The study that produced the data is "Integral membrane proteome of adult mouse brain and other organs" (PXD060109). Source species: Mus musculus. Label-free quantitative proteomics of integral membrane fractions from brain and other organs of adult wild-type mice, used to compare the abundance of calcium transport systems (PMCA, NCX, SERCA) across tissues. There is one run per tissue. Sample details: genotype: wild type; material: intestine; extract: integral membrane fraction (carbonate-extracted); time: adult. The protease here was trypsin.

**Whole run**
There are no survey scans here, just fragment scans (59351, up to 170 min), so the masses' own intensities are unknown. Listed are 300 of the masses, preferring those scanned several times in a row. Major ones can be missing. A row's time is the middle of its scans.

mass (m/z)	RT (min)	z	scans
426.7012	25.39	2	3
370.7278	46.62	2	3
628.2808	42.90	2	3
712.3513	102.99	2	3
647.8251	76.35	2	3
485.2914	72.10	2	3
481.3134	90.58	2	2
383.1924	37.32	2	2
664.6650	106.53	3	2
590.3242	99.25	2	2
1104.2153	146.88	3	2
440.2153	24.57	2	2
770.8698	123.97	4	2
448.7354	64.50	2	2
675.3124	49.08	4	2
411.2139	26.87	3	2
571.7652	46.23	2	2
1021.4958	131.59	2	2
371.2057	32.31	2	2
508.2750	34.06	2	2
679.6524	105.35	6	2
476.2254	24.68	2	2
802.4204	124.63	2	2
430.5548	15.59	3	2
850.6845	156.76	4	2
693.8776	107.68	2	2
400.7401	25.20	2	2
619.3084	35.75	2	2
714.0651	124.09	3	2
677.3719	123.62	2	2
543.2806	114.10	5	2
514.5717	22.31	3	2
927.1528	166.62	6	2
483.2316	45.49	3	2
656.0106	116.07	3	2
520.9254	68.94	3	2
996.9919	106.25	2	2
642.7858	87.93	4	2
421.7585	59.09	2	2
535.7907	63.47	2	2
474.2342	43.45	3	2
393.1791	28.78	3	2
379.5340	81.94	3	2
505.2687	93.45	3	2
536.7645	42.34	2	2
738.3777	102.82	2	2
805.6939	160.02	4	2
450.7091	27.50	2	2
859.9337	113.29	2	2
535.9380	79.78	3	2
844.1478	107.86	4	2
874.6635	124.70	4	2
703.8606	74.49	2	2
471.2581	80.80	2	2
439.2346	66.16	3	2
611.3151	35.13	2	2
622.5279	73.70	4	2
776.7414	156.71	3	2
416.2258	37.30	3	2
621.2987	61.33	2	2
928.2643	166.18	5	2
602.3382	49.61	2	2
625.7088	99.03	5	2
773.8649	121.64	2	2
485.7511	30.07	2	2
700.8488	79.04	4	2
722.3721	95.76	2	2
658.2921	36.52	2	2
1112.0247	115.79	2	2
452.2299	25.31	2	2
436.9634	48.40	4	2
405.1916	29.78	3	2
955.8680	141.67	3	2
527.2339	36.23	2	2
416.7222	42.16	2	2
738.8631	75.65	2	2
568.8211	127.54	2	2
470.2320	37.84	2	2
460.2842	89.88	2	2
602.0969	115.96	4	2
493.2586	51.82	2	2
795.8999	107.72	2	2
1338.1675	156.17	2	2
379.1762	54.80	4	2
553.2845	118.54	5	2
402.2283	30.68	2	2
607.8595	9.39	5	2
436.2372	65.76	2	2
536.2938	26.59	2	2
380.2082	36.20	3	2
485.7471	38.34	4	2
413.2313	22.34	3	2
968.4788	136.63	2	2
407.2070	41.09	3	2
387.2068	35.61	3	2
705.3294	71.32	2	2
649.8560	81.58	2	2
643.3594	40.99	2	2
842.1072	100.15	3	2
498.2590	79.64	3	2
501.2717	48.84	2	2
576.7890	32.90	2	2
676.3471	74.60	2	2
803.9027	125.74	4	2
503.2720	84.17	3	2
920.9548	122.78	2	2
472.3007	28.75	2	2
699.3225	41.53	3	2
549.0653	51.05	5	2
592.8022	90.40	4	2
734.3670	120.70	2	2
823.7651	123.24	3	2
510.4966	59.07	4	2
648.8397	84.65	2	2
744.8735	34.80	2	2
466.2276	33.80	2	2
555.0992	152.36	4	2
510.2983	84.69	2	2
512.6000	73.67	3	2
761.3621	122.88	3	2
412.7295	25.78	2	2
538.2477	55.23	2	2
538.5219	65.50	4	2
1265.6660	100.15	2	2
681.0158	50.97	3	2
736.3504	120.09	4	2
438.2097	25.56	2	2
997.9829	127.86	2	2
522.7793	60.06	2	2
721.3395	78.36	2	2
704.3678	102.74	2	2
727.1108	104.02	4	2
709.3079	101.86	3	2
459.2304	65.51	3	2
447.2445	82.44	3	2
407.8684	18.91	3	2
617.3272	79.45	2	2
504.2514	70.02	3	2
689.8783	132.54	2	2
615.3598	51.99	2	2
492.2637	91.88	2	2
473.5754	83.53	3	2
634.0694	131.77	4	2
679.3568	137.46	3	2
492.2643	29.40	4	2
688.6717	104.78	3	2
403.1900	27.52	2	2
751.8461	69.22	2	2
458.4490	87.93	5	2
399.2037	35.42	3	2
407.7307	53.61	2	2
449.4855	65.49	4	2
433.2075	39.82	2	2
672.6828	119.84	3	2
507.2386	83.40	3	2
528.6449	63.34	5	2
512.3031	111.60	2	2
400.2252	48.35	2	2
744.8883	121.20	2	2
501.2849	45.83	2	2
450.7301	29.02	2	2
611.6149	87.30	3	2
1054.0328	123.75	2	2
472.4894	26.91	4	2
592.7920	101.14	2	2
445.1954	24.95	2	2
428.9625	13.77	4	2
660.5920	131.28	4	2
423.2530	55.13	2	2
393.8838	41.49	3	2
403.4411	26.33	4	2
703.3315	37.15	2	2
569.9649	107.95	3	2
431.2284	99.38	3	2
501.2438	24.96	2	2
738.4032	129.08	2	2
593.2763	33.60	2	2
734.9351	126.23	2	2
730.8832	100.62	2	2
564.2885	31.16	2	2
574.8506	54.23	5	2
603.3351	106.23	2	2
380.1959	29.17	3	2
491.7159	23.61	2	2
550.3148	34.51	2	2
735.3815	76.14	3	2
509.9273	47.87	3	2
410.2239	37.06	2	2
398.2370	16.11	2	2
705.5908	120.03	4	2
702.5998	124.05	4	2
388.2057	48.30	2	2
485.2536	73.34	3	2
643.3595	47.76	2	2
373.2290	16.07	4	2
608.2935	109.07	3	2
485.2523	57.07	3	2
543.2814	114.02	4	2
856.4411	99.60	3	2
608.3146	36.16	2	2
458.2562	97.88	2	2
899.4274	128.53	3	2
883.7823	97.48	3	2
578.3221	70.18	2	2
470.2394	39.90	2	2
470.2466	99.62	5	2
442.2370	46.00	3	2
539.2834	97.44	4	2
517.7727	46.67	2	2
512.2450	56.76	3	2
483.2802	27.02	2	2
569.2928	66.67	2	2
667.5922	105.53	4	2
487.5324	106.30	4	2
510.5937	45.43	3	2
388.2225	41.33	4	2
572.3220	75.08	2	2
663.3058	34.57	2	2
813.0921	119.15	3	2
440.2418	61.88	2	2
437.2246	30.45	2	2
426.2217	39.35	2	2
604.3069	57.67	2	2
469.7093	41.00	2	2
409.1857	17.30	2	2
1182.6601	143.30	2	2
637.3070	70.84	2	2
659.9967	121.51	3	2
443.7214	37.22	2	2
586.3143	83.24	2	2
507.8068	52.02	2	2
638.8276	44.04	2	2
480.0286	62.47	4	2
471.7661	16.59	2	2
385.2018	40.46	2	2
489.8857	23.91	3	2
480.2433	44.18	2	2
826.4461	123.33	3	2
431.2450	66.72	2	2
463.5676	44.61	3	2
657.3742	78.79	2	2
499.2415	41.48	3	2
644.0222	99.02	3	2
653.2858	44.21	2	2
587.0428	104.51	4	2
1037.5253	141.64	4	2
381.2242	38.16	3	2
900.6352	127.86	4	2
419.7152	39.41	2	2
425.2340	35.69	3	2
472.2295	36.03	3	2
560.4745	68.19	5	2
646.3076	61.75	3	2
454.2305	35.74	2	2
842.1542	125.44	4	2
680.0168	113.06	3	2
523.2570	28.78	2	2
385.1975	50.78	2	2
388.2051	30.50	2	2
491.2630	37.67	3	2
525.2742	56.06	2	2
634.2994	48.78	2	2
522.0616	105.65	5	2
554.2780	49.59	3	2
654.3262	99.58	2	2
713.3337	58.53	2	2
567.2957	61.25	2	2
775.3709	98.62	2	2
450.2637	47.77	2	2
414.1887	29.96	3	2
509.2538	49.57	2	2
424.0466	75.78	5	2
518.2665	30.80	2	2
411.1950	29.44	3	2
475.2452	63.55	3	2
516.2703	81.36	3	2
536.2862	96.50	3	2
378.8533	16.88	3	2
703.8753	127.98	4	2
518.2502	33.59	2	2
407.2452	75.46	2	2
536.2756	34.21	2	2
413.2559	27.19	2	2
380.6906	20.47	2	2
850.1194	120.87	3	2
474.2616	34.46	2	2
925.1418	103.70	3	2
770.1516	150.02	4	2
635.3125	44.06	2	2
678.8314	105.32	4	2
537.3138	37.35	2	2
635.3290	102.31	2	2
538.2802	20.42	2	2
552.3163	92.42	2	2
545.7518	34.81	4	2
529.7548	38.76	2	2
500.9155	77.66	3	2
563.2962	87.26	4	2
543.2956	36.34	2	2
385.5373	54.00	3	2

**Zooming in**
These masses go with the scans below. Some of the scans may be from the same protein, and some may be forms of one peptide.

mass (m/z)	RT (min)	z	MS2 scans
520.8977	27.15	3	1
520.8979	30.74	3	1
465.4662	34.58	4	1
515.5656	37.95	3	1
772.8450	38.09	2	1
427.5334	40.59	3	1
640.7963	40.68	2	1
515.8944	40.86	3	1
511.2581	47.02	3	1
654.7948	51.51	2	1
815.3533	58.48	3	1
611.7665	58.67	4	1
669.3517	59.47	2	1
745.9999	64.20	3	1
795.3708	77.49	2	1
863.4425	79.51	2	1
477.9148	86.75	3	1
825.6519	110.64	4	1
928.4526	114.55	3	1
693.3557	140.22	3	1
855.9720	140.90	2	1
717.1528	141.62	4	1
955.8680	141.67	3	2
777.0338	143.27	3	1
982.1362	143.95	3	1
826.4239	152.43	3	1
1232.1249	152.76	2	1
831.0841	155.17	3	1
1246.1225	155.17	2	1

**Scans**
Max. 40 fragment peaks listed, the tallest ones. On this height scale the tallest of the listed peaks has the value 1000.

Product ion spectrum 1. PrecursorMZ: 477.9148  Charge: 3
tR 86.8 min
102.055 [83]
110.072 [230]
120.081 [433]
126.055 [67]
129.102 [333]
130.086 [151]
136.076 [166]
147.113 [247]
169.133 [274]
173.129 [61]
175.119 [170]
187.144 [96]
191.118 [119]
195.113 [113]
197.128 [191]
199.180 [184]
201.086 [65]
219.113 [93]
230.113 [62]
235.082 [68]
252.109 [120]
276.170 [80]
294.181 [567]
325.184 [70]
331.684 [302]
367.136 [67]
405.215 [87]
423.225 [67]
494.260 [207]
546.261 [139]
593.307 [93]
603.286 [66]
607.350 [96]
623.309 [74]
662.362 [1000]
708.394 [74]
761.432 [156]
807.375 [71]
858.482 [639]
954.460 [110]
Peptide matches:
1. ILNHDMTLAEFK, probability 0.99
From: Heme A synthase COX15 (Cox15, Q8BJ03)
Peak assignments: 147.113 is y1; 294.181 is y2; 423.225 is y3; 494.260 is y4; 607.350 is y5; 708.394 is y6; 954.460 is y8; 546.261 is y9^2; 603.286 is y10^2; 593.307 is b5; 129.102 is y1-H2O; 130.086 is y1-NH3; 276.170 is y2-H2O; 405.215 is y3-H2O; 807.375 is b7-H2O; 199.180 is a2; 367.136 is internal-NHD; 102.055 is E immonium; 110.072 is H immonium; 120.081 is F immonium

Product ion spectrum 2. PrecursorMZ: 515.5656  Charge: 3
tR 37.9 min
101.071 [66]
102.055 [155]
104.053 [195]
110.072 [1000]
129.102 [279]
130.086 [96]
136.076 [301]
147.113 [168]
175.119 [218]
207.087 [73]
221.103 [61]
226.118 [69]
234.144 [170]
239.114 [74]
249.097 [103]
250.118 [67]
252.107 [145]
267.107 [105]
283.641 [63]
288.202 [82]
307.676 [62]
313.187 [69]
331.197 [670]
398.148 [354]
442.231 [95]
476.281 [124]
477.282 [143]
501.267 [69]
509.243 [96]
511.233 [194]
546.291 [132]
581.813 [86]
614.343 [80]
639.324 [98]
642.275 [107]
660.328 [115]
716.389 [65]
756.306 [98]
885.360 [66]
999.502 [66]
Peptide matches:
1. MEHIMNENSQPSK, probability 0.99
From: Small integral membrane protein 24 (Smim24, Q0VG18)
Peak assignments: 147.113 is y1; 234.144 is y2; 331.197 is y3; 546.291 is y5; 660.328 is y6; 398.148 is b3; 511.233 is b4; 642.275 is b5; 756.306 is b6; 885.360 is b7; 129.102 is y1-H2O; 130.086 is y1-NH3; 313.187 is y3-H2O; 442.231 is y4-NH3; 226.118 is internal-QP; 239.114 is internal-EH-CO; 249.097 is internal-EH-H2O; 267.107 is internal-EH; 101.071 is Q immonium; 102.055 is E immonium; 104.053 is M immonium; 110.072 is H immonium

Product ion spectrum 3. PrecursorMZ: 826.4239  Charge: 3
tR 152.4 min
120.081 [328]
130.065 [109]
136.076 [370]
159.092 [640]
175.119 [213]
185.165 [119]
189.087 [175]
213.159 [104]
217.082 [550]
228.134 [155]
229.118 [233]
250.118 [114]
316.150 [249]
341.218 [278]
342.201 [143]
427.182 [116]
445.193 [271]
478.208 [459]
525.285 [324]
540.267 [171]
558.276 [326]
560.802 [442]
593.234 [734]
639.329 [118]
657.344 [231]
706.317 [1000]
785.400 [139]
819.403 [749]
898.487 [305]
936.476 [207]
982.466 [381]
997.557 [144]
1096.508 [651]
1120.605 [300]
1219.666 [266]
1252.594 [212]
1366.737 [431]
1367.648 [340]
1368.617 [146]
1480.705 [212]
Peptide matches:
1. SEVELVQLVIDGVNYLIDC(+71.04)ER, probability 0.75
2. anything else, probability 0.25
From: Creatine kinase U-type, mitochondrial (Ckmt1, P30275), if the peptide is right
Peak assignments: 175.119 is y1; 478.208 is y3; 593.234 is y4; 706.317 is y5; 819.403 is y6; 982.466 is y7; 1096.508 is y8; 1252.594 is y10; 1480.705 is y12; 217.082 is b2; 316.150 is b3; 445.193 is b4; 558.276 is b5; 657.344 is b6; 785.400 is b7; 898.487 is b8; 997.557 is b9; 427.182 is b4-H2O; 540.267 is b5-H2O; 639.329 is b6-H2O; 189.087 is a2; 185.165 is internal-LV-CO; 213.159 is internal-LV; 228.134 is internal-VQ; 229.118 is internal-EV; 341.218 is internal-LVQ; 342.201 is internal-VEL; 136.076 is Y immonium

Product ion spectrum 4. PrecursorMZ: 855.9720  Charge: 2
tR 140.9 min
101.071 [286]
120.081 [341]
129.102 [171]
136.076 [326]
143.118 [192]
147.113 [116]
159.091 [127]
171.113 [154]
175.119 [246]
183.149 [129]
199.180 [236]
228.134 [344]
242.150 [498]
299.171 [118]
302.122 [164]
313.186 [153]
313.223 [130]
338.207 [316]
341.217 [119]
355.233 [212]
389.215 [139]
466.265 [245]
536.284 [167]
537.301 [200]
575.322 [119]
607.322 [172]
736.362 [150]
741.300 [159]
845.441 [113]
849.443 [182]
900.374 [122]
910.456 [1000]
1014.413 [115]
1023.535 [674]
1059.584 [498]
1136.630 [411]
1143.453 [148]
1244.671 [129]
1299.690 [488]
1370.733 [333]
Peptide matches:
1. AVGLAYILPAAYFWR, probability 0.99
From: Heme A synthase COX15 (Cox15, Q8BJ03)
Peak assignments: 175.119 is y1; 910.456 is y7; 1023.535 is y8; 1136.630 is y9; 1299.690 is y10; 1370.733 is y11; 171.113 is b2; 228.134 is b3; 341.217 is b4; 575.322 is b6; 143.118 is a2; 313.223 is a4; 242.150 is internal-GLA; 120.081 is F immonium; 136.076 is Y immonium; 159.091 is W immonium

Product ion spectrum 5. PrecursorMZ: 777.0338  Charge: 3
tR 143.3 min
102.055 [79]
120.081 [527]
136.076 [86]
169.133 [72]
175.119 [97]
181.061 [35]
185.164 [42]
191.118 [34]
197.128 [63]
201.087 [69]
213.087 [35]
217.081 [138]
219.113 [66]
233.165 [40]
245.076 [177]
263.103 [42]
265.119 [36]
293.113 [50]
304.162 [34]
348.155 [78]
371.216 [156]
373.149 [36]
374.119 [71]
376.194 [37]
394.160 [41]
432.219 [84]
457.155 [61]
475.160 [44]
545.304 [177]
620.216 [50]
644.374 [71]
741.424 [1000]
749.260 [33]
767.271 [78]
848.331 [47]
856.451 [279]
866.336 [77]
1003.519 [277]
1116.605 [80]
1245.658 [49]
Peptide matches:
1. DEETYEVFAELFDPVIQER, probability 0.99
From: Creatine kinase U-type, mitochondrial (Ckmt1, P30275)
Peak assignments: 175.119 is y1; 304.162 is y2; 432.219 is y3; 545.304 is y4; 644.374 is y5; 741.424 is y6; 371.216 is y6^2; 856.451 is y7; 1003.519 is y8; 1116.605 is y9; 1245.658 is y10; 245.076 is b2; 374.119 is b3; 475.160 is b4; 767.271 is b6; 866.336 is b7; 457.155 is b4-H2O; 620.216 is b5-H2O; 749.260 is b6-H2O; 848.331 is b7-H2O; 217.081 is a2; 169.133 is internal-PV-CO; 191.118 is internal-FA-CO; 197.128 is internal-PV; 201.087 is internal-AE; 213.087 is internal-DP; 219.113 is internal-FA; 263.103 is internal-FD; 265.119 is internal-TY; 293.113 is internal-YE; 348.155 is internal-FAE; 394.160 is internal-ETY; 102.055 is E immonium; 120.081 is F immonium; 136.076 is Y immonium

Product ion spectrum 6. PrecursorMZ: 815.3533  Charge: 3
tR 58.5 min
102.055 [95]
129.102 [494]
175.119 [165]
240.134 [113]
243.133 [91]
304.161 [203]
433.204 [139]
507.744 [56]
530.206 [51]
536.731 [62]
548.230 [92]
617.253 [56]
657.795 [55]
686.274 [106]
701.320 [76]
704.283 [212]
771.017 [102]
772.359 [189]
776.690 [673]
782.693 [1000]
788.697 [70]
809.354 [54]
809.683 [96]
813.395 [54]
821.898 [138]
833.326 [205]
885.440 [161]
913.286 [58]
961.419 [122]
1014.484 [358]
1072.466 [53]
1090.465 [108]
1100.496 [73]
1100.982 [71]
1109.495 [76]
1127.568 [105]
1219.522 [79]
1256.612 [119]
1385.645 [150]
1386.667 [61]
Peptide matches:
1. KGGQSNEALELEEKESS(+79.97)DEER, probability 0.90
2. KGGQSNEALELEEKES(+79.97)SDEER, probability 0.05
Too few site-determining ions to place the modification firmly.
From: Small integral membrane protein 24 (Smim24, Q0VG18)
Peak assignments, assuming the first: 175.119 is y1; 304.161 is y2; 433.204 is y3; 548.230 is y4; 530.206 is y8^2; 701.320 is b7; 772.359 is b8; 885.440 is b9; 1014.484 is b10; 507.744 is b10^2; 1127.568 is b11; 1256.612 is b12; 1385.645 is b13; 821.898 is b15^2; 617.253 is y5-H3PO4; 704.283 is y6-H3PO4; 833.326 is y7-H3PO4; 913.286 is y7-H2O; 961.419 is y8-H3PO4; 1090.465 is y9-H3PO4; 1109.495 is y20-H3PO4^2; 782.693 is precursor-H3PO4^3; 809.354 is precursor-H2O^3; 809.683 is precursor-NH3^3; 243.133 is internal-LE; 102.055 is E immonium

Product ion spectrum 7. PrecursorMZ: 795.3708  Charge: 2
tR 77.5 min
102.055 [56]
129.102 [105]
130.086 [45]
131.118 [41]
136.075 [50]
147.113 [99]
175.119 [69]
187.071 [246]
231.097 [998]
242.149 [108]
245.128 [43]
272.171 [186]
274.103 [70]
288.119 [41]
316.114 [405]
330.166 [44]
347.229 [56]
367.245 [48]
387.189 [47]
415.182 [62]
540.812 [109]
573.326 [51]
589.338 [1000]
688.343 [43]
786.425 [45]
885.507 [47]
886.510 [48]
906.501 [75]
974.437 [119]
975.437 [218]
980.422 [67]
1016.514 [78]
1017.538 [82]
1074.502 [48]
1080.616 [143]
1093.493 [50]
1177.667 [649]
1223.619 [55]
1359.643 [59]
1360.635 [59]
Peptide matches: no peptide assigned

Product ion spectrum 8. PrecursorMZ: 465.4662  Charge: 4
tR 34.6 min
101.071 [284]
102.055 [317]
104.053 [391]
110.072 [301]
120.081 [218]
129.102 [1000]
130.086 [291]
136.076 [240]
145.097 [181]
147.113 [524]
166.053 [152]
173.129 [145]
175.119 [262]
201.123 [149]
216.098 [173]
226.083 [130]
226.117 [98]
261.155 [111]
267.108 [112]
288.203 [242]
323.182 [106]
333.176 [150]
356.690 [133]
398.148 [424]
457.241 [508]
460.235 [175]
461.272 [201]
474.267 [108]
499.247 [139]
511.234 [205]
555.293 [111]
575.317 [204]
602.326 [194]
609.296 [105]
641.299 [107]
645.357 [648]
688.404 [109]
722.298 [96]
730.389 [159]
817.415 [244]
Relative to scan 2, this peptide measures about 314.16 Da heavier. The peaks in common include that scan's b3, b4 and y1. Moved by the same mass: scan 2's y3 to 645.357 (y6 here).
Peptide matches:
1. MEHIMNENSQPSKADK, probability 0.90
From: Small integral membrane protein 24 (Smim24, Q0VG18)
Peak assignments: 147.113 is y1; 333.176 is y3; 461.272 is y4; 645.357 is y6; 323.182 is y6^2; 609.296 is y11^2; 398.148 is b3; 511.234 is b4; 129.102 is y1-H2O; 130.086 is y1-NH3; 101.071 is Q immonium; 102.055 is E immonium; 104.053 is M immonium; 110.072 is H immonium

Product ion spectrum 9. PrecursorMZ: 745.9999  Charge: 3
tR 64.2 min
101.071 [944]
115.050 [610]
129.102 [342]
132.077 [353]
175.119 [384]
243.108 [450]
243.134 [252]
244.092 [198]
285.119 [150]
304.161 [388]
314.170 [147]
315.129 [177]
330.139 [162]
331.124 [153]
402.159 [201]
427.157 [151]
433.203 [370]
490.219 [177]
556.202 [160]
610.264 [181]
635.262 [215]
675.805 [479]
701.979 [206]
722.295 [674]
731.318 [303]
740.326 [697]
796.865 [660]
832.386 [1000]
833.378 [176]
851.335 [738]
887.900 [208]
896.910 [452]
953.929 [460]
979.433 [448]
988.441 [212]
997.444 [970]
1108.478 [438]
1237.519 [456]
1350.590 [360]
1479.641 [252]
Relative to scan 6, the neutral mass is about 208.06 Da lighter. Shared peaks include that scan's y1, y2 and y3.
Peptide matches:
1. GGQSNEALELEEKESSDEER, probability 0.99
From: Small integral membrane protein 24 (Smim24, Q0VG18)
Peak assignments: 175.119 is y1; 304.161 is y2; 433.203 is y3; 635.262 is y5; 722.295 is y6; 851.335 is y7; 979.433 is y8; 490.219 is y8^2; 1108.478 is y9; 1237.519 is y10; 1350.590 is y11; 675.805 is y11^2; 1479.641 is y12; 740.326 is y12^2; 796.865 is y13^2; 832.386 is y14^2; 896.910 is y15^2; 953.929 is y16^2; 997.444 is y17^2; 115.050 is b2; 243.108 is b3; 330.139 is b4; 731.318 is y12-H2O^2; 887.900 is y15-H2O^2; 988.441 is y17-H2O^2; 427.157 is b5-NH3; 556.202 is b6-NH3; 243.134 is internal-LE; 244.092 is internal-NE; 314.170 is internal-EAL; 315.129 is internal-NEA; 331.124 is internal-SNE; 402.159 is internal-SNEA; 101.071 is Q immonium

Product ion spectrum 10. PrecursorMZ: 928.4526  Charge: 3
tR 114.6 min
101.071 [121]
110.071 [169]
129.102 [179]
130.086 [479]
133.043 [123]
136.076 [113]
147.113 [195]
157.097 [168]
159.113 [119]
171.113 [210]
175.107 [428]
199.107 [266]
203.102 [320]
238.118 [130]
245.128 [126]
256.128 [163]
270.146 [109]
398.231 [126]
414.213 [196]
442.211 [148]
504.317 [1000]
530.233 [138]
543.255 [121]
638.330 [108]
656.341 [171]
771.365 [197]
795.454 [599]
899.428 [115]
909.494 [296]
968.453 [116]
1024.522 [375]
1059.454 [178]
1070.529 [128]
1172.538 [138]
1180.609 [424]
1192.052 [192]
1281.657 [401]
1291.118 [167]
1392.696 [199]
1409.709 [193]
Peptide matches:
1. TTPTGWTLDQC(+57.02)IQTGVDNPGHPFIK, probability 0.90
From: Creatine kinase U-type, mitochondrial (Ckmt1, P30275)
Peak assignments: 147.113 is y1; 504.317 is y4; 795.454 is y7; 398.231 is y7^2; 909.494 is y8; 1024.522 is y9; 1180.609 is y11; 1281.657 is y12; 1409.709 is y13; 1070.529 is y19^2; 1291.118 is y23^2; 203.102 is b2; 129.102 is y1-H2O; 130.086 is y1-NH3; 1392.696 is y13-NH3; 175.107 is a2; 157.097 is internal-GV; 171.113 is internal-TP-CO; 199.107 is internal-TP; 238.118 is internal-PTG-H2O; 245.128 is internal-PF; 256.128 is internal-PTG; 442.211 is internal-PTGW; 543.255 is internal-PTGWT; 656.341 is internal-PTGWTL; 101.071 is Q immonium; 110.071 is H immonium; 133.043 is C(cam) immonium

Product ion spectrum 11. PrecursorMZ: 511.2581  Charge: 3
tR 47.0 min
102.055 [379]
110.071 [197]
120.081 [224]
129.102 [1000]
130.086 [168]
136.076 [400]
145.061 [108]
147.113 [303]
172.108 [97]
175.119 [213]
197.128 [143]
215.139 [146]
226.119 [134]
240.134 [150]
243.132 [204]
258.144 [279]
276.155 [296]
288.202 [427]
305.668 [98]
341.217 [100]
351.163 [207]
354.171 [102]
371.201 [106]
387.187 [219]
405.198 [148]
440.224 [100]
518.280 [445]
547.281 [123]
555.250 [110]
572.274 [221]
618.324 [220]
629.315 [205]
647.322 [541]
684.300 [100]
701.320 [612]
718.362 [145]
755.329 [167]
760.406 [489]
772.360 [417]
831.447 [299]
Peptide matches:
1. KGGQSNEALELEEK, probability 0.99
From: Small integral membrane protein 24 (Smim24, Q0VG18)
Peak assignments: 147.113 is y1; 276.155 is y2; 405.198 is y3; 518.280 is y4; 647.322 is y5; 760.406 is y6; 831.447 is y7; 371.201 is b4; 572.274 is b6; 701.320 is b7; 351.163 is b7^2; 772.360 is b8; 129.102 is y1-H2O; 130.086 is y1-NH3; 258.144 is y2-H2O; 387.187 is y3-H2O; 629.315 is y5-H2O; 226.119 is b3-NH3; 354.171 is b4-NH3; 440.224 is b5-H2O; 555.250 is b6-NH3; 684.300 is b7-NH3; 755.329 is b8-NH3; 215.139 is internal-LE-CO; 243.132 is internal-LE; 102.055 is E immonium

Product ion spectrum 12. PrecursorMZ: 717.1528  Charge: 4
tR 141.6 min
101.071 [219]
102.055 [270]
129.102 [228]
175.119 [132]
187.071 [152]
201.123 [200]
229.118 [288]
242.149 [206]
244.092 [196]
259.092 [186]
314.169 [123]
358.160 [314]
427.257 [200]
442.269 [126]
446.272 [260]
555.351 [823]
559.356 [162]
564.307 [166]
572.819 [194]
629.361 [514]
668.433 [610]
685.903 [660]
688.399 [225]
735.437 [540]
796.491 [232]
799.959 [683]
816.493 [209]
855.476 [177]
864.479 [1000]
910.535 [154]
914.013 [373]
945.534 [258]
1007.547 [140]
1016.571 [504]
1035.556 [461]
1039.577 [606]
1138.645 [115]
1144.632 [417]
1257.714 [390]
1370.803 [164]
Peptide matches:
1. KLEALLQGGEVEEVILQAEKELSLAR, probability 0.99
From: NADH dehydrogenase [ubiquinone] 1 alpha subcomplex subunit 5 (Ndufa5, Q9CPP6)
Peak assignments: 175.119 is y1; 446.272 is y4; 559.356 is y5; 688.399 is y6; 816.493 is y7; 945.534 is y8; 1016.571 is y9; 1144.632 is y10; 572.819 is y10^2; 1257.714 is y11; 629.361 is y11^2; 1370.803 is y12; 685.903 is y12^2; 735.437 is y13^2; 799.959 is y14^2; 864.479 is y15^2; 914.013 is y16^2; 1035.556 is y19^2; 442.269 is b4; 555.351 is b5; 668.433 is b6; 796.491 is b7; 427.257 is b8^2; 910.535 is b9; 1039.577 is b10; 1138.645 is b11; 564.307 is y10-NH3^2; 855.476 is y15-H2O^2; 187.071 is internal-GE; 201.123 is internal-LS; 229.118 is internal-EV; 242.149 is internal-LQ; 244.092 is internal-GGE; 259.092 is internal-EE; 314.169 is internal-LEA; 358.160 is internal-EVE; 101.071 is Q immonium; 102.055 is E immonium

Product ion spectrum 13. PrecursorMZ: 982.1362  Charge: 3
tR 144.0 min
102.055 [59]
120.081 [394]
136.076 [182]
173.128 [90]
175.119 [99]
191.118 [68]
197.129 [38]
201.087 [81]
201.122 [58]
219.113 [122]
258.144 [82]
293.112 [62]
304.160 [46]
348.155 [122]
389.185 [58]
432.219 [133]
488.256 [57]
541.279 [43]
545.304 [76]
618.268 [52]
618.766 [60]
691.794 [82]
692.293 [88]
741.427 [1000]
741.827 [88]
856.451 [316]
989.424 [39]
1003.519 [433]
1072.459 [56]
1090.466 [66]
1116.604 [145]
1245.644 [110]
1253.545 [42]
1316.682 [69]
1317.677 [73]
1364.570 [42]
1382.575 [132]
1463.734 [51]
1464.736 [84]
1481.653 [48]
Relative to scan 5, this peptide measures about 615.31 Da heavier. Shared peaks include that scan's y2, y3, y4, y6, y7, y8, y9 and y10. Shifted by that mass: scan 5's b3 to 989.424 (b10 here), b4 to 1090.466 (b11 here), b6 to 1382.575 (b13 here), b7 to 1481.653 (b14 here).
Peptide matches:
1. TVGMVAGDEETYEVFAELFDPVIQER, probability 0.99
From: Creatine kinase U-type, mitochondrial (Ckmt1, P30275)
Peak assignments: 175.119 is y1; 304.160 is y2; 432.219 is y3; 545.304 is y4; 741.427 is y6; 856.451 is y7; 1003.519 is y8; 1116.604 is y9; 1245.644 is y10; 1316.682 is y11; 201.122 is b2; 258.144 is b3; 389.185 is b4; 488.256 is b5; 989.424 is b10; 1090.466 is b11; 1253.545 is b12; 1382.575 is b13; 1481.653 is b14; 541.279 is b6-H2O; 1072.459 is b11-H2O; 1364.570 is b13-H2O; 173.128 is a2; 191.118 is internal-FA-CO; 197.129 is internal-PV; 201.087 is internal-AE; 219.113 is internal-FA; 293.112 is internal-YE; 348.155 is internal-FAE; 102.055 is E immonium; 120.081 is F immonium; 136.076 is Y immonium; 1317.677 is y11 13C

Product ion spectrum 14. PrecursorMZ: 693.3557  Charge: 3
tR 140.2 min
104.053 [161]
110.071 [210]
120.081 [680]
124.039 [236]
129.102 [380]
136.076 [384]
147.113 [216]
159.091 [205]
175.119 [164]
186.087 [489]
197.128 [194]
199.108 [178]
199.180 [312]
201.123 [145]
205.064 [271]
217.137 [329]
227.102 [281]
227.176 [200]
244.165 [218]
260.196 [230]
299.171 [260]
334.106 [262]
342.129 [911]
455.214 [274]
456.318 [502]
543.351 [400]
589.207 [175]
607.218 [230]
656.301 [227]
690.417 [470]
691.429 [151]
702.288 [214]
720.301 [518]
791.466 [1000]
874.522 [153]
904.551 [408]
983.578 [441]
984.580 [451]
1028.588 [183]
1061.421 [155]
Peptide matches:
1. M(+15.99)GESWIPEDLLTFSPVLK, probability 0.99
From: Heme A synthase COX15 (Cox15, Q8BJ03)
Peak assignments: 147.113 is y1; 260.196 is y2; 456.318 is y4; 543.351 is y5; 690.417 is y6; 791.466 is y7; 904.551 is y8; 205.064 is b2; 334.106 is b3; 607.218 is b5; 720.301 is b6; 1061.421 is b9; 129.102 is y1-H2O; 589.207 is b5-H2O; 656.301 is b6-CH4SO; 702.288 is b6-H2O; 197.128 is internal-PV; 199.108 is internal-PE-CO; 199.180 is internal-LL-CO; 227.102 is internal-PE; 227.176 is internal-LL; 342.129 is internal-PED; 455.214 is internal-IPED; 104.053 is M immonium; 120.081 is F immonium; 159.091 is W immonium

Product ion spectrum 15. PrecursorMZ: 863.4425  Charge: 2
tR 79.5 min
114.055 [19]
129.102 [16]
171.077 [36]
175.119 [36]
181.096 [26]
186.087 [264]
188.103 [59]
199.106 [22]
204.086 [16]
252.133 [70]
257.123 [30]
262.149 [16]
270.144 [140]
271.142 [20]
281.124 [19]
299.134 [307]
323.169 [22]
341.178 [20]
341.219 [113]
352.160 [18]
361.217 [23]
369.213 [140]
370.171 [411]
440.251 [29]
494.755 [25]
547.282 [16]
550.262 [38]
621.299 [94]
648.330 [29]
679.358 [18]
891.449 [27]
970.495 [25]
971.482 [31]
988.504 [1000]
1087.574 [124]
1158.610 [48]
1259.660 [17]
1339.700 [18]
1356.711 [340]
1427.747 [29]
Peptide matches:
1. (+42.01)-AGQAPTAVPGSVTGEVSR, probability 0.99
From: Membrane-spanning 4-domains subfamily A member 10 (Ms4a10, Q99N03)
Peak assignments: 175.119 is y1; 262.149 is y2; 361.217 is y3; 547.282 is y5; 648.330 is y6; 891.449 is y9; 988.504 is y10; 494.755 is y10^2; 1087.574 is y11; 1158.610 is y12; 1259.660 is y13; 1356.711 is y14; 1427.747 is y15; 114.055 is b1; 171.077 is b2; 299.134 is b3; 370.171 is b4; 970.495 is y10-H2O; 971.482 is y10-NH3; 281.124 is b3-H2O; 352.160 is b4-H2O; 550.262 is b6-H2O; 621.299 is b7-H2O; 271.142 is a3; 181.096 is internal-PT-H2O; 186.087 is internal-GQ; 199.106 is internal-PT; 252.133 is internal-APT-H2O; 257.123 is internal-GQA; 270.144 is internal-APT; 369.213 is internal-PTAV

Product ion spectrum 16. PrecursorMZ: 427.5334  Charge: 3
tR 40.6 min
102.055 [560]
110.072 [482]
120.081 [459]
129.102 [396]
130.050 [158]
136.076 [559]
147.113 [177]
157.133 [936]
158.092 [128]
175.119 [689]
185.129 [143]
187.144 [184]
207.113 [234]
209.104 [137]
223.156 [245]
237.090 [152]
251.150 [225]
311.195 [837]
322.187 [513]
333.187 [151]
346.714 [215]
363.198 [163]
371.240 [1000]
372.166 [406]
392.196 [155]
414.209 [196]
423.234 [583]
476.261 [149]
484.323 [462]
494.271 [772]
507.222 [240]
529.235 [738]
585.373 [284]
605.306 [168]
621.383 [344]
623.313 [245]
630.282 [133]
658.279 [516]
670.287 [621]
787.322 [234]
Peptide matches:
1. GRAEDEEATFR, probability 0.99
From: Small integral membrane protein 24 (Smim24, Q0VG18)
Peak assignments: 175.119 is y1; 322.187 is y2; 423.234 is y3; 494.271 is y4; 623.313 is y5; 414.209 is b4; 529.235 is b5; 658.279 is b6; 787.322 is b7; 158.092 is y1-NH3; 476.261 is y4-H2O; 605.306 is y5-H2O; 630.282 is a6; 102.055 is E immonium; 120.081 is F immonium

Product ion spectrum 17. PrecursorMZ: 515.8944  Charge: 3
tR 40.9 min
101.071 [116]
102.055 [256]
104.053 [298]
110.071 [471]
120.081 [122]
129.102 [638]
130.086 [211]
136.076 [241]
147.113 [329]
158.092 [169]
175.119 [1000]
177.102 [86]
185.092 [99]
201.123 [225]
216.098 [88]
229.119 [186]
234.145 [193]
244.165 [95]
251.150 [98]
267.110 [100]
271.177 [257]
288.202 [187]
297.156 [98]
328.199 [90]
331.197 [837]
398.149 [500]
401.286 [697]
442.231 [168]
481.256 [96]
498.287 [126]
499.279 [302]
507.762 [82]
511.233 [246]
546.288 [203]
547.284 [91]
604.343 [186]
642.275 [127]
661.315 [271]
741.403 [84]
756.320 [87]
Compared with scan 2, this peptide measures about 0.99 Da heavier. Shared peaks include scan 2's b3, b4, b5, b6, y1, y2, y3 and y5. Shifted by that mass: that scan's y6 to 661.315.
Peptide matches:
1. MEHIMNEN(+0.98)SQPSK, probability 0.98
From: Small integral membrane protein 24 (Smim24, Q0VG18)
Peak assignments: 147.113 is y1; 234.145 is y2; 331.197 is y3; 546.288 is y5; 661.315 is y6; 398.149 is b3; 511.233 is b4; 642.275 is b5; 756.320 is b6; 129.102 is y1-H2O; 130.086 is y1-NH3; 442.231 is y4-NH3; 185.092 is internal-PS; 216.098 is internal-SQ; 251.150 is internal-HI; 267.110 is internal-EH; 101.071 is Q immonium; 102.055 is E immonium; 104.053 is M immonium; 110.071 is H immonium

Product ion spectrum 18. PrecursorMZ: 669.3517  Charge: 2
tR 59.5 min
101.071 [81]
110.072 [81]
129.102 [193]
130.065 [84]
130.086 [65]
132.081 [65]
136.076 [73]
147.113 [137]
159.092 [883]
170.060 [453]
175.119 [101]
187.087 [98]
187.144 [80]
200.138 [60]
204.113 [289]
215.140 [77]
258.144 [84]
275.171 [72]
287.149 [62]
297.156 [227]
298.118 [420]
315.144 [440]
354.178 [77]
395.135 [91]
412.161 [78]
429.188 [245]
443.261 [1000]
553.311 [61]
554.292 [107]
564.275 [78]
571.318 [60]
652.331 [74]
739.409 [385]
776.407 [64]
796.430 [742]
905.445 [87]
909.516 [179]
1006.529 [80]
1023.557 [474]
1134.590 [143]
Peptide matches:
1. WQNLGPAQPAQK, probability 0.99
From: Membrane-spanning 4-domains subfamily A member 10 (Ms4a10, Q99N03)
Peak assignments: 147.113 is y1; 275.171 is y2; 443.261 is y4; 571.318 is y5; 739.409 is y7; 796.430 is y8; 909.516 is y9; 1023.557 is y10; 315.144 is b2; 429.188 is b3; 129.102 is y1-H2O; 130.086 is y1-NH3; 258.144 is y2-NH3; 554.292 is y5-NH3; 1006.529 is y10-NH3; 1134.590 is y11-NH3; 298.118 is b2-NH3; 412.161 is b3-NH3; 287.149 is a2; 297.156 is internal-PAQ; 354.178 is internal-GPAQ; 101.071 is Q immonium; 159.092 is W immonium

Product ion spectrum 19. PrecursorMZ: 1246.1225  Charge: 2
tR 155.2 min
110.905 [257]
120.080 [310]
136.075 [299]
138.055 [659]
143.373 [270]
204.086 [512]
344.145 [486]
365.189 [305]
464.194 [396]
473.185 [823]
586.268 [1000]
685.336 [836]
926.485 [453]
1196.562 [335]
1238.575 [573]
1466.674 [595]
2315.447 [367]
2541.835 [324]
Peptide matches:
1. (+27.99)-SEVELVQLVIDGVNYLIDC(+57.02)ER, probability 0.35
2. anything else, probability 0.65
From: Creatine kinase U-type, mitochondrial (Ckmt1, P30275), if the peptide is right
Peak assignments: 464.194 is y3; 1238.575 is y10; 1466.674 is y12; 344.145 is b3; 473.185 is b4; 586.268 is b5; 685.336 is b6; 926.485 is b8; 136.075 is Y immonium

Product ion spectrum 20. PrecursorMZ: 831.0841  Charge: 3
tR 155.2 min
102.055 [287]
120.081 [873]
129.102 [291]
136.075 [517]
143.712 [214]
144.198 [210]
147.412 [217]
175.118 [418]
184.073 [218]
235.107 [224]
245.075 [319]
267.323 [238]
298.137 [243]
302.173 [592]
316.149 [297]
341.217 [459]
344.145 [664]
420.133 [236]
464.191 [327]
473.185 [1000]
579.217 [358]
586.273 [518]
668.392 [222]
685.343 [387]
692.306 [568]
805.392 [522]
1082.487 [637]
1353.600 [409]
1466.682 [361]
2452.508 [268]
Peptide matches:
1. (+27.99)-SEVELVQLVIDGVNYLIDC(+57.02)ER, probability 0.75
2. S(+27.99)EVELVQLVIDGVNYLIDC(+57.02)ER, probability 0.15
Too few site-determining ions to place the modification firmly.
From: Creatine kinase U-type, mitochondrial (Ckmt1, P30275)
Peak assignments, assuming the first: 175.118 is y1; 464.191 is y3; 579.217 is y4; 692.306 is y5; 805.392 is y6; 1082.487 is y8; 1353.600 is y11; 1466.682 is y12; 245.075 is b2; 344.145 is b3; 473.185 is b4; 586.273 is b5; 685.343 is b6; 316.149 is a3; 341.217 is internal-LVQ; 102.055 is E immonium; 136.075 is Y immonium

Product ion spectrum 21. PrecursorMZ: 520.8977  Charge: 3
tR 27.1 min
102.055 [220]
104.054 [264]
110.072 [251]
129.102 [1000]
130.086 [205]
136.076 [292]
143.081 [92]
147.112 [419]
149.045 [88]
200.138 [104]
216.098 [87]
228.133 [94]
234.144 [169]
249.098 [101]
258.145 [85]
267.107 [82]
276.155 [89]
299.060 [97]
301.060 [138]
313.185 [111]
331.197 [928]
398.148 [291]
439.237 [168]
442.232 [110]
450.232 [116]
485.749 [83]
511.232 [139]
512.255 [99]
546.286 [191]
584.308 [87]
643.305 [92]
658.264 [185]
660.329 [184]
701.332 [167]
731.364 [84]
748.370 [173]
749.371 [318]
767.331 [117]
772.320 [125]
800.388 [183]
Relative to scan 2, the neutral mass is about 16.00 Da heavier. Recurring here: scan 2's b3, b4, y1, y2, y3, y5 and y6. Shifted by that mass: scan 2's b5 to 658.264.
Peptide matches:
1. MEHIM(+15.99)NENSQPSK, probability 0.99
From: Small integral membrane protein 24 (Smim24, Q0VG18)
Peak assignments: 147.112 is y1; 234.144 is y2; 331.197 is y3; 546.286 is y5; 660.329 is y6; 398.148 is b3; 511.232 is b4; 658.264 is b5; 129.102 is y1-H2O; 130.086 is y1-NH3; 313.185 is y3-H2O; 442.232 is y4-NH3; 643.305 is y6-NH3; 216.098 is internal-SQ; 249.098 is internal-EH-H2O; 267.107 is internal-EH; 102.055 is E immonium; 104.054 is M immonium; 110.072 is H immonium

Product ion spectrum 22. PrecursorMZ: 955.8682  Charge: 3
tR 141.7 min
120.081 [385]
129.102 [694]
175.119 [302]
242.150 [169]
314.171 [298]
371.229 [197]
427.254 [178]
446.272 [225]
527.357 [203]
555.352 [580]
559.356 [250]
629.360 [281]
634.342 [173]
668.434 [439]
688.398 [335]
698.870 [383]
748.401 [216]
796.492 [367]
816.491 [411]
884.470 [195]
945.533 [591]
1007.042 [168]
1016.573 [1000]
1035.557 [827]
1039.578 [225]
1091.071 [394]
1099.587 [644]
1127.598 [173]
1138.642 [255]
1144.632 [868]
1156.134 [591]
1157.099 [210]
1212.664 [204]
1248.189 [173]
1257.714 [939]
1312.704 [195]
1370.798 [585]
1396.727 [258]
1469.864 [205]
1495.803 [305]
The same neutral mass as scan 12, at another charge and at about the same time. The peaks in common include scan 12's y7, y8, y9, y10, y11, y11^2, y12 and y19^2.
Peptide matches:
1. KLEALLQGGEVEEVILQAEKELSLAR, probability 0.99
From: NADH dehydrogenase [ubiquinone] 1 alpha subcomplex subunit 5 (Ndufa5, Q9CPP6)
Peak assignments: 175.119 is y1; 446.272 is y4; 559.356 is y5; 688.398 is y6; 816.491 is y7; 945.533 is y8; 1016.573 is y9; 1144.632 is y10; 1257.714 is y11; 629.360 is y11^2; 1370.798 is y12; 1469.864 is y13; 1007.042 is y18^2; 1035.557 is y19^2; 1099.587 is y20^2; 1156.134 is y21^2; 1212.664 is y22^2; 1248.189 is y23^2; 1312.704 is y24^2; 371.229 is b3; 555.352 is b5; 668.434 is b6; 796.492 is b7; 1039.578 is b10; 1138.642 is b11; 634.342 is b12^2; 1396.727 is b13; 698.870 is b13^2; 1495.803 is b14; 748.401 is b14^2; 1127.598 is y10-NH3; 1091.071 is y20-NH3^2; 527.357 is a5; 242.150 is internal-LQ; 314.171 is internal-LEA; 427.254 is internal-LEAL

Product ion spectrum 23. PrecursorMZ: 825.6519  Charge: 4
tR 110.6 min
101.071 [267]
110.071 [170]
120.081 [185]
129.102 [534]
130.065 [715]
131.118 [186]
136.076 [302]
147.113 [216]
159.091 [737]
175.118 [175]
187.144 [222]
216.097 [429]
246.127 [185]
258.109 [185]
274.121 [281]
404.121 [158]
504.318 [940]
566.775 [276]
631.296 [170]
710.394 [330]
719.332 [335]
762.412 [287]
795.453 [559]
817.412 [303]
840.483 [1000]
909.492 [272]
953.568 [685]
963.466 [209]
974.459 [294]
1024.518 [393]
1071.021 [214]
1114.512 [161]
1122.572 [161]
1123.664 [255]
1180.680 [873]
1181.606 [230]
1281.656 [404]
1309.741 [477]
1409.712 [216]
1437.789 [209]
Compared with scan 10, this peptide measures about 516.24 Da heavier. Recurring here: scan 10's y1, y4, y7, y8, y9, y12 and y13. Shifted by that mass: that scan's b2 to 719.332 (b6 here).
Peptide matches:
1. LC(+57.02)DKTTPTGWTLDQC(+57.02)IQTGVDNPGHPFIK, probability 0.90
From: Creatine kinase U-type, mitochondrial (Ckmt1, P30275)
Peak assignments: 147.113 is y1; 504.318 is y4; 795.453 is y7; 909.492 is y8; 1024.518 is y9; 1281.656 is y12; 1409.712 is y13; 963.466 is y17^2; 274.121 is b2; 719.332 is b6; 974.459 is b9; 631.296 is b11^2; 129.102 is y1-H2O; 246.127 is a2; 404.121 is internal-DQC(+57.02); 101.071 is Q immonium; 110.071 is H immonium; 120.081 is F immonium; 159.091 is W immonium

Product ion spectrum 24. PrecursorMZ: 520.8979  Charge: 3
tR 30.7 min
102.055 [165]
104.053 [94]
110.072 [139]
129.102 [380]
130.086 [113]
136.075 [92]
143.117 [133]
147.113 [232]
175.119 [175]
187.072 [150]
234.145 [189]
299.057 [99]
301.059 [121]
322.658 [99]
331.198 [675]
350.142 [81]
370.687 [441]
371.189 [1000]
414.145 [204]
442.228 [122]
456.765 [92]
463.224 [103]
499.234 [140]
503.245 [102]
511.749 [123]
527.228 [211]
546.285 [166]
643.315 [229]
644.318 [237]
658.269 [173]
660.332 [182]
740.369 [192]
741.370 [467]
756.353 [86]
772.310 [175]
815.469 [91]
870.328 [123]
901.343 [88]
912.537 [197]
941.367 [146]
The same precursor as scan 21, but 4 min later. A modification may sit on another residue here, which would move the fragments between the two sites. Recurring here: scan 21's b5, y1, y2, y3, y5 and y6.
Peptide matches:
1. M(+15.99)EHIMNENSQPSK, probability 0.99
From: Small integral membrane protein 24 (Smim24, Q0VG18)
Peak assignments: 147.113 is y1; 234.145 is y2; 331.198 is y3; 546.285 is y5; 660.332 is y6; 414.145 is b3; 527.228 is b4; 658.269 is b5; 772.310 is b6; 129.102 is y1-H2O; 130.086 is y1-NH3; 442.228 is y4-NH3; 499.234 is a4; 102.055 is E immonium; 104.053 is M immonium; 110.072 is H immonium

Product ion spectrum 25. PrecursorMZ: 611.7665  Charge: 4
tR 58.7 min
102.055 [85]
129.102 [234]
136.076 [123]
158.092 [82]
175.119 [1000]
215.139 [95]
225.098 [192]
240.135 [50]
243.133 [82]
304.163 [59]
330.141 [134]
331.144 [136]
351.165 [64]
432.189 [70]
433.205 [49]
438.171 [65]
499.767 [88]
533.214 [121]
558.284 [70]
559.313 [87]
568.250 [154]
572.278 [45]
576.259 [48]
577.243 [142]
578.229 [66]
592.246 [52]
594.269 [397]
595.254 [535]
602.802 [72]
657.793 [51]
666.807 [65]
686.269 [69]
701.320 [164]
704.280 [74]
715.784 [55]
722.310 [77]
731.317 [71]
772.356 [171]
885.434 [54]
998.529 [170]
Peptide matches:
1. KGGQSNEALELEEKES(+79.97)SDEER, probability 0.45
2. KGGQSNEALELEEKESS(+79.97)DEER, probability 0.40
Too few site-determining ions to place the modification firmly.
From: Small integral membrane protein 24 (Smim24, Q0VG18)
Peak assignments, assuming the first: 175.119 is y1; 304.163 is y2; 433.205 is y3; 715.784 is y11^2; 572.278 is b6; 701.320 is b7; 351.165 is b7^2; 772.356 is b8; 885.434 is b9; 158.092 is y1-NH3; 704.280 is y6-H3PO4; 666.807 is y11-H3PO4^2; 731.317 is y12-H3PO4^2; 330.141 is internal-QSN; 102.055 is E immonium

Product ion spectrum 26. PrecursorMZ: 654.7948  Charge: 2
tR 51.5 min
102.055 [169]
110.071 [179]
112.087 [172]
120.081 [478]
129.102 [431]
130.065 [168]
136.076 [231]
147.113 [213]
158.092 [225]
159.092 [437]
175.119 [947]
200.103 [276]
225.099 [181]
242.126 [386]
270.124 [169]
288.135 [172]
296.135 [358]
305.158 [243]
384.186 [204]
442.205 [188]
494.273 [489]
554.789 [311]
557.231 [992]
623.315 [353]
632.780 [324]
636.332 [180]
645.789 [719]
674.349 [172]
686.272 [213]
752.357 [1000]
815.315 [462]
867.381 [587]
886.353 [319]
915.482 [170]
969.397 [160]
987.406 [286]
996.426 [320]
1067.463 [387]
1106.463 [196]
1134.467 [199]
Compared with scan 16, the neutral mass is about 28.00 Da heavier. Recurring here: that scan's y1, y4 and y5. Moved by the same mass: scan 16's b4 to 442.205, b5 to 557.231, b6 to 686.272, b7 to 815.315.
Peptide matches:
1. (+27.99)-GRAEDEEATFR, probability 0.85
2. anything else, probability 0.15
From: Small integral membrane protein 24 (Smim24, Q0VG18)
Peak assignments: 175.119 is y1; 494.273 is y4; 623.315 is y5; 752.357 is y6; 867.381 is y7; 996.426 is y8; 1067.463 is y9; 242.126 is b2; 442.205 is b4; 557.231 is b5; 686.272 is b6; 815.315 is b7; 886.353 is b8; 987.406 is b9; 1134.467 is b10; 158.092 is y1-NH3; 305.158 is y2-NH3; 225.099 is b2-NH3; 296.135 is b3-NH3; 969.397 is b9-H2O; 645.789 is precursor-H2O^2; 102.055 is E immonium; 112.087 is R-NH3 immonium; 120.081 is F immonium

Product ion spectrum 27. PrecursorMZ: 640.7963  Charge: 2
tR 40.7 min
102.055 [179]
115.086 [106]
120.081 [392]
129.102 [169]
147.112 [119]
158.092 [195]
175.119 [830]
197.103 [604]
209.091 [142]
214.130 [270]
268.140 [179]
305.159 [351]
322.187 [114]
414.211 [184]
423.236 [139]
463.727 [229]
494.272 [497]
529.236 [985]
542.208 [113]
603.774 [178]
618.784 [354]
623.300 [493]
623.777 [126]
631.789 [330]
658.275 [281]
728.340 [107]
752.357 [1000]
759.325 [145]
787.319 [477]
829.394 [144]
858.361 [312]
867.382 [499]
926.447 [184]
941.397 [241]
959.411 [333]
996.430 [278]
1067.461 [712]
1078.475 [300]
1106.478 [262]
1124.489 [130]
Same neutral mass as scan 16, in a different charge state and at about the same time. Recurring here: scan 16's b4, b5, b6, b7, y1, y2, y3 and y4.
Peptide matches:
1. GRAEDEEATFR, probability 0.99
From: Small integral membrane protein 24 (Smim24, Q0VG18)
Peak assignments: 175.119 is y1; 322.187 is y2; 423.236 is y3; 494.272 is y4; 752.357 is y6; 867.382 is y7; 996.430 is y8; 1067.461 is y9; 214.130 is b2; 414.211 is b4; 529.236 is b5; 658.275 is b6; 787.319 is b7; 858.361 is b8; 959.411 is b9; 1106.478 is b10; 158.092 is y1-NH3; 305.159 is y2-NH3; 603.774 is y10-NH3^2; 197.103 is b2-NH3; 268.140 is b3-NH3; 941.397 is b9-H2O; 759.325 is a7; 1078.475 is a10; 631.789 is precursor-H2O^2; 102.055 is E immonium; 120.081 is F immonium

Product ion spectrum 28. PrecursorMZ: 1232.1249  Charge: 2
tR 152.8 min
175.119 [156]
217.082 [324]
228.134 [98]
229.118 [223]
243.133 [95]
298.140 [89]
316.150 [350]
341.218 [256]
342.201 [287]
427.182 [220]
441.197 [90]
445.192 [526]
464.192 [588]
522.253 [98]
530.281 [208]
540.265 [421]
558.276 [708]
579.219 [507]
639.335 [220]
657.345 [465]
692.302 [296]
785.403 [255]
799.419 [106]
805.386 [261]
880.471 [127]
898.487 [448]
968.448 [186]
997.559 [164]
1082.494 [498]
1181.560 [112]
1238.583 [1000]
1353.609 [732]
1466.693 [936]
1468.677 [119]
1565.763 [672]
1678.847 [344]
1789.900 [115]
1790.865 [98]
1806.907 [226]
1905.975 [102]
Peptide matches:
1. SEVELVQLVIDGVNYLIDC(+57.02)ER, probability 0.99
From: Creatine kinase U-type, mitochondrial (Ckmt1, P30275)
Peak assignments: 175.119 is y1; 464.192 is y3; 579.219 is y4; 692.302 is y5; 805.386 is y6; 968.448 is y7; 1082.494 is y8; 1181.560 is y9; 1238.583 is y10; 1353.609 is y11; 1466.693 is y12; 1565.763 is y13; 1678.847 is y14; 1806.907 is y15; 1905.975 is y16; 217.082 is b2; 316.150 is b3; 445.192 is b4; 558.276 is b5; 657.345 is b6; 785.403 is b7; 898.487 is b8; 997.559 is b9; 298.140 is b3-H2O; 427.182 is b4-H2O; 540.265 is b5-H2O; 639.335 is b6-H2O; 880.471 is b8-H2O; 530.281 is a5; 228.134 is internal-VQ; 229.118 is internal-EV; 243.133 is internal-EL; 341.218 is internal-LVQ; 342.201 is internal-VEL

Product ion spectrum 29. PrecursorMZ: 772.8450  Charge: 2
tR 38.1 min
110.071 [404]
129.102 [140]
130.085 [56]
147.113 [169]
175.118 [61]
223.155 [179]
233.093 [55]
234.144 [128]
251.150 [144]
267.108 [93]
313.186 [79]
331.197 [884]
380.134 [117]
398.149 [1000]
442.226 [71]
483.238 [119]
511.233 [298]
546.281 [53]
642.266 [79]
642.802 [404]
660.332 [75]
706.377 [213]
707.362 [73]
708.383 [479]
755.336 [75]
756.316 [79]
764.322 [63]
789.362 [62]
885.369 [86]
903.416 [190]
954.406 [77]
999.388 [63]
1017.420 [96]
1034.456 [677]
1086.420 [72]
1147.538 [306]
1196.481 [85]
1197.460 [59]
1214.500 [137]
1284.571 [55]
The same neutral mass as scan 2, in a different charge state and at about the same time. The peaks in common include scan 2's b5, b6, b7, y1, y2, y3, y5 and y6.
Peptide matches:
1. MEHIMNENSQPSK, probability 0.99
From: Small integral membrane protein 24 (Smim24, Q0VG18)
Peak assignments: 147.113 is y1; 234.144 is y2; 331.197 is y3; 546.281 is y5; 660.332 is y6; 789.362 is y7; 903.416 is y8; 1034.456 is y9; 1147.538 is y10; 642.802 is y11^2; 398.149 is b3; 511.233 is b4; 642.266 is b5; 756.316 is b6; 885.369 is b7; 999.388 is b8; 1086.420 is b9; 1214.500 is b10; 129.102 is y1-H2O; 130.085 is y1-NH3; 313.186 is y3-H2O; 442.226 is y4-NH3; 1017.420 is y9-NH3; 380.134 is b3-H2O; 1196.481 is b10-H2O; 1197.460 is b10-NH3; 233.093 is a2; 483.238 is a4; 764.322 is precursor-NH3^2; 223.155 is internal-HI-CO; 251.150 is internal-HI; 267.108 is internal-EH; 110.071 is H immonium

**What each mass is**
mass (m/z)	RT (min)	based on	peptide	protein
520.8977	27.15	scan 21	MEHIM(+15.99)NENSQPSK	Smim24
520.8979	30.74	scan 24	M(+15.99)EHIMNENSQPSK	Smim24
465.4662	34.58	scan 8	MEHIMNENSQPSKADK	Smim24
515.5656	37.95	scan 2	MEHIMNENSQPSK	Smim24
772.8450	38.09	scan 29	MEHIMNENSQPSK	Smim24
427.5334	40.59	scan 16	GRAEDEEATFR	Smim24
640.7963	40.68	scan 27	GRAEDEEATFR	Smim24
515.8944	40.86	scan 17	MEHIMNEN(+0.98)SQPSK	Smim24
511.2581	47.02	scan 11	KGGQSNEALELEEK	Smim24
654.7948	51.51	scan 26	(+27.99)-GRAEDEEATFR	Smim24
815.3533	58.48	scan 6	KGGQSNEALELEEKESS(+79.97)DEER (site uncertain)	Smim24
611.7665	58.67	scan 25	KGGQSNEALELEEKES(+79.97)SDEER (site uncertain)	Smim24
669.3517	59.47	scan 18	WQNLGPAQPAQK	Ms4a10
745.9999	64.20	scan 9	GGQSNEALELEEKESSDEER	Smim24
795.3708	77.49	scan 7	not assigned	-
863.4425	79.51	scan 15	(+42.01)-AGQAPTAVPGSVTGEVSR	Ms4a10
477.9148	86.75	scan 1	ILNHDMTLAEFK	Cox15
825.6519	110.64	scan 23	LC(+57.02)DKTTPTGWTLDQC(+57.02)IQTGVDNPGHPFIK	Ckmt1
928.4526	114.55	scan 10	TTPTGWTLDQC(+57.02)IQTGVDNPGHPFIK	Ckmt1
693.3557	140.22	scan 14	M(+15.99)GESWIPEDLLTFSPVLK	Cox15
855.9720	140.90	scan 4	AVGLAYILPAAYFWR	Cox15
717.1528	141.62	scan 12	KLEALLQGGEVEEVILQAEKELSLAR	Ndufa5
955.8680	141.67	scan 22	KLEALLQGGEVEEVILQAEKELSLAR	Ndufa5
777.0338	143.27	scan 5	DEETYEVFAELFDPVIQER	Ckmt1
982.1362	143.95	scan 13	TVGMVAGDEETYEVFAELFDPVIQER	Ckmt1
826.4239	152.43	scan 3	SEVELVQLVIDGVNYLIDC(+71.04)ER (uncertain)	Ckmt1, if the peptide is right
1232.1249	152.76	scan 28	SEVELVQLVIDGVNYLIDC(+57.02)ER	Ckmt1
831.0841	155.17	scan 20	(+27.99)-SEVELVQLVIDGVNYLIDC(+57.02)ER (site uncertain)	Ckmt1
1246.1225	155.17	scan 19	(+27.99)-SEVELVQLVIDGVNYLIDC(+57.02)ER (only a guess)	Ckmt1, if the peptide is right

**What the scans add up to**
- Scans 1, 4 and 14: 3 peptides of Heme A synthase COX15 (Cox15, Q8BJ03). These scans cover residues 135-146, 161-175 and 299-316 of its 413 residues.
- Scans 2, 6, 8, 9, 11, 16, 17, 21, 24, 25, 26, 27 and 29: 6 peptides of Small integral membrane protein 24 (Smim24, Q0VG18). These scans cover residues 59-85 and 94-114 of its 120 residues.
- Scans 5, 10, 13, 20, 23 and 28: 5 peptides of Creatine kinase U-type, mitochondrial (Ckmt1, P30275). These scans cover residues 76-130 and 379-399 of its 418 residues. Scans 3 and 19 may belong here too.
- Scans 15 and 18: 2 peptides of Membrane-spanning 4-domains subfamily A member 10 (Ms4a10, Q99N03). These scans cover residues 2-31 of its 267 residues.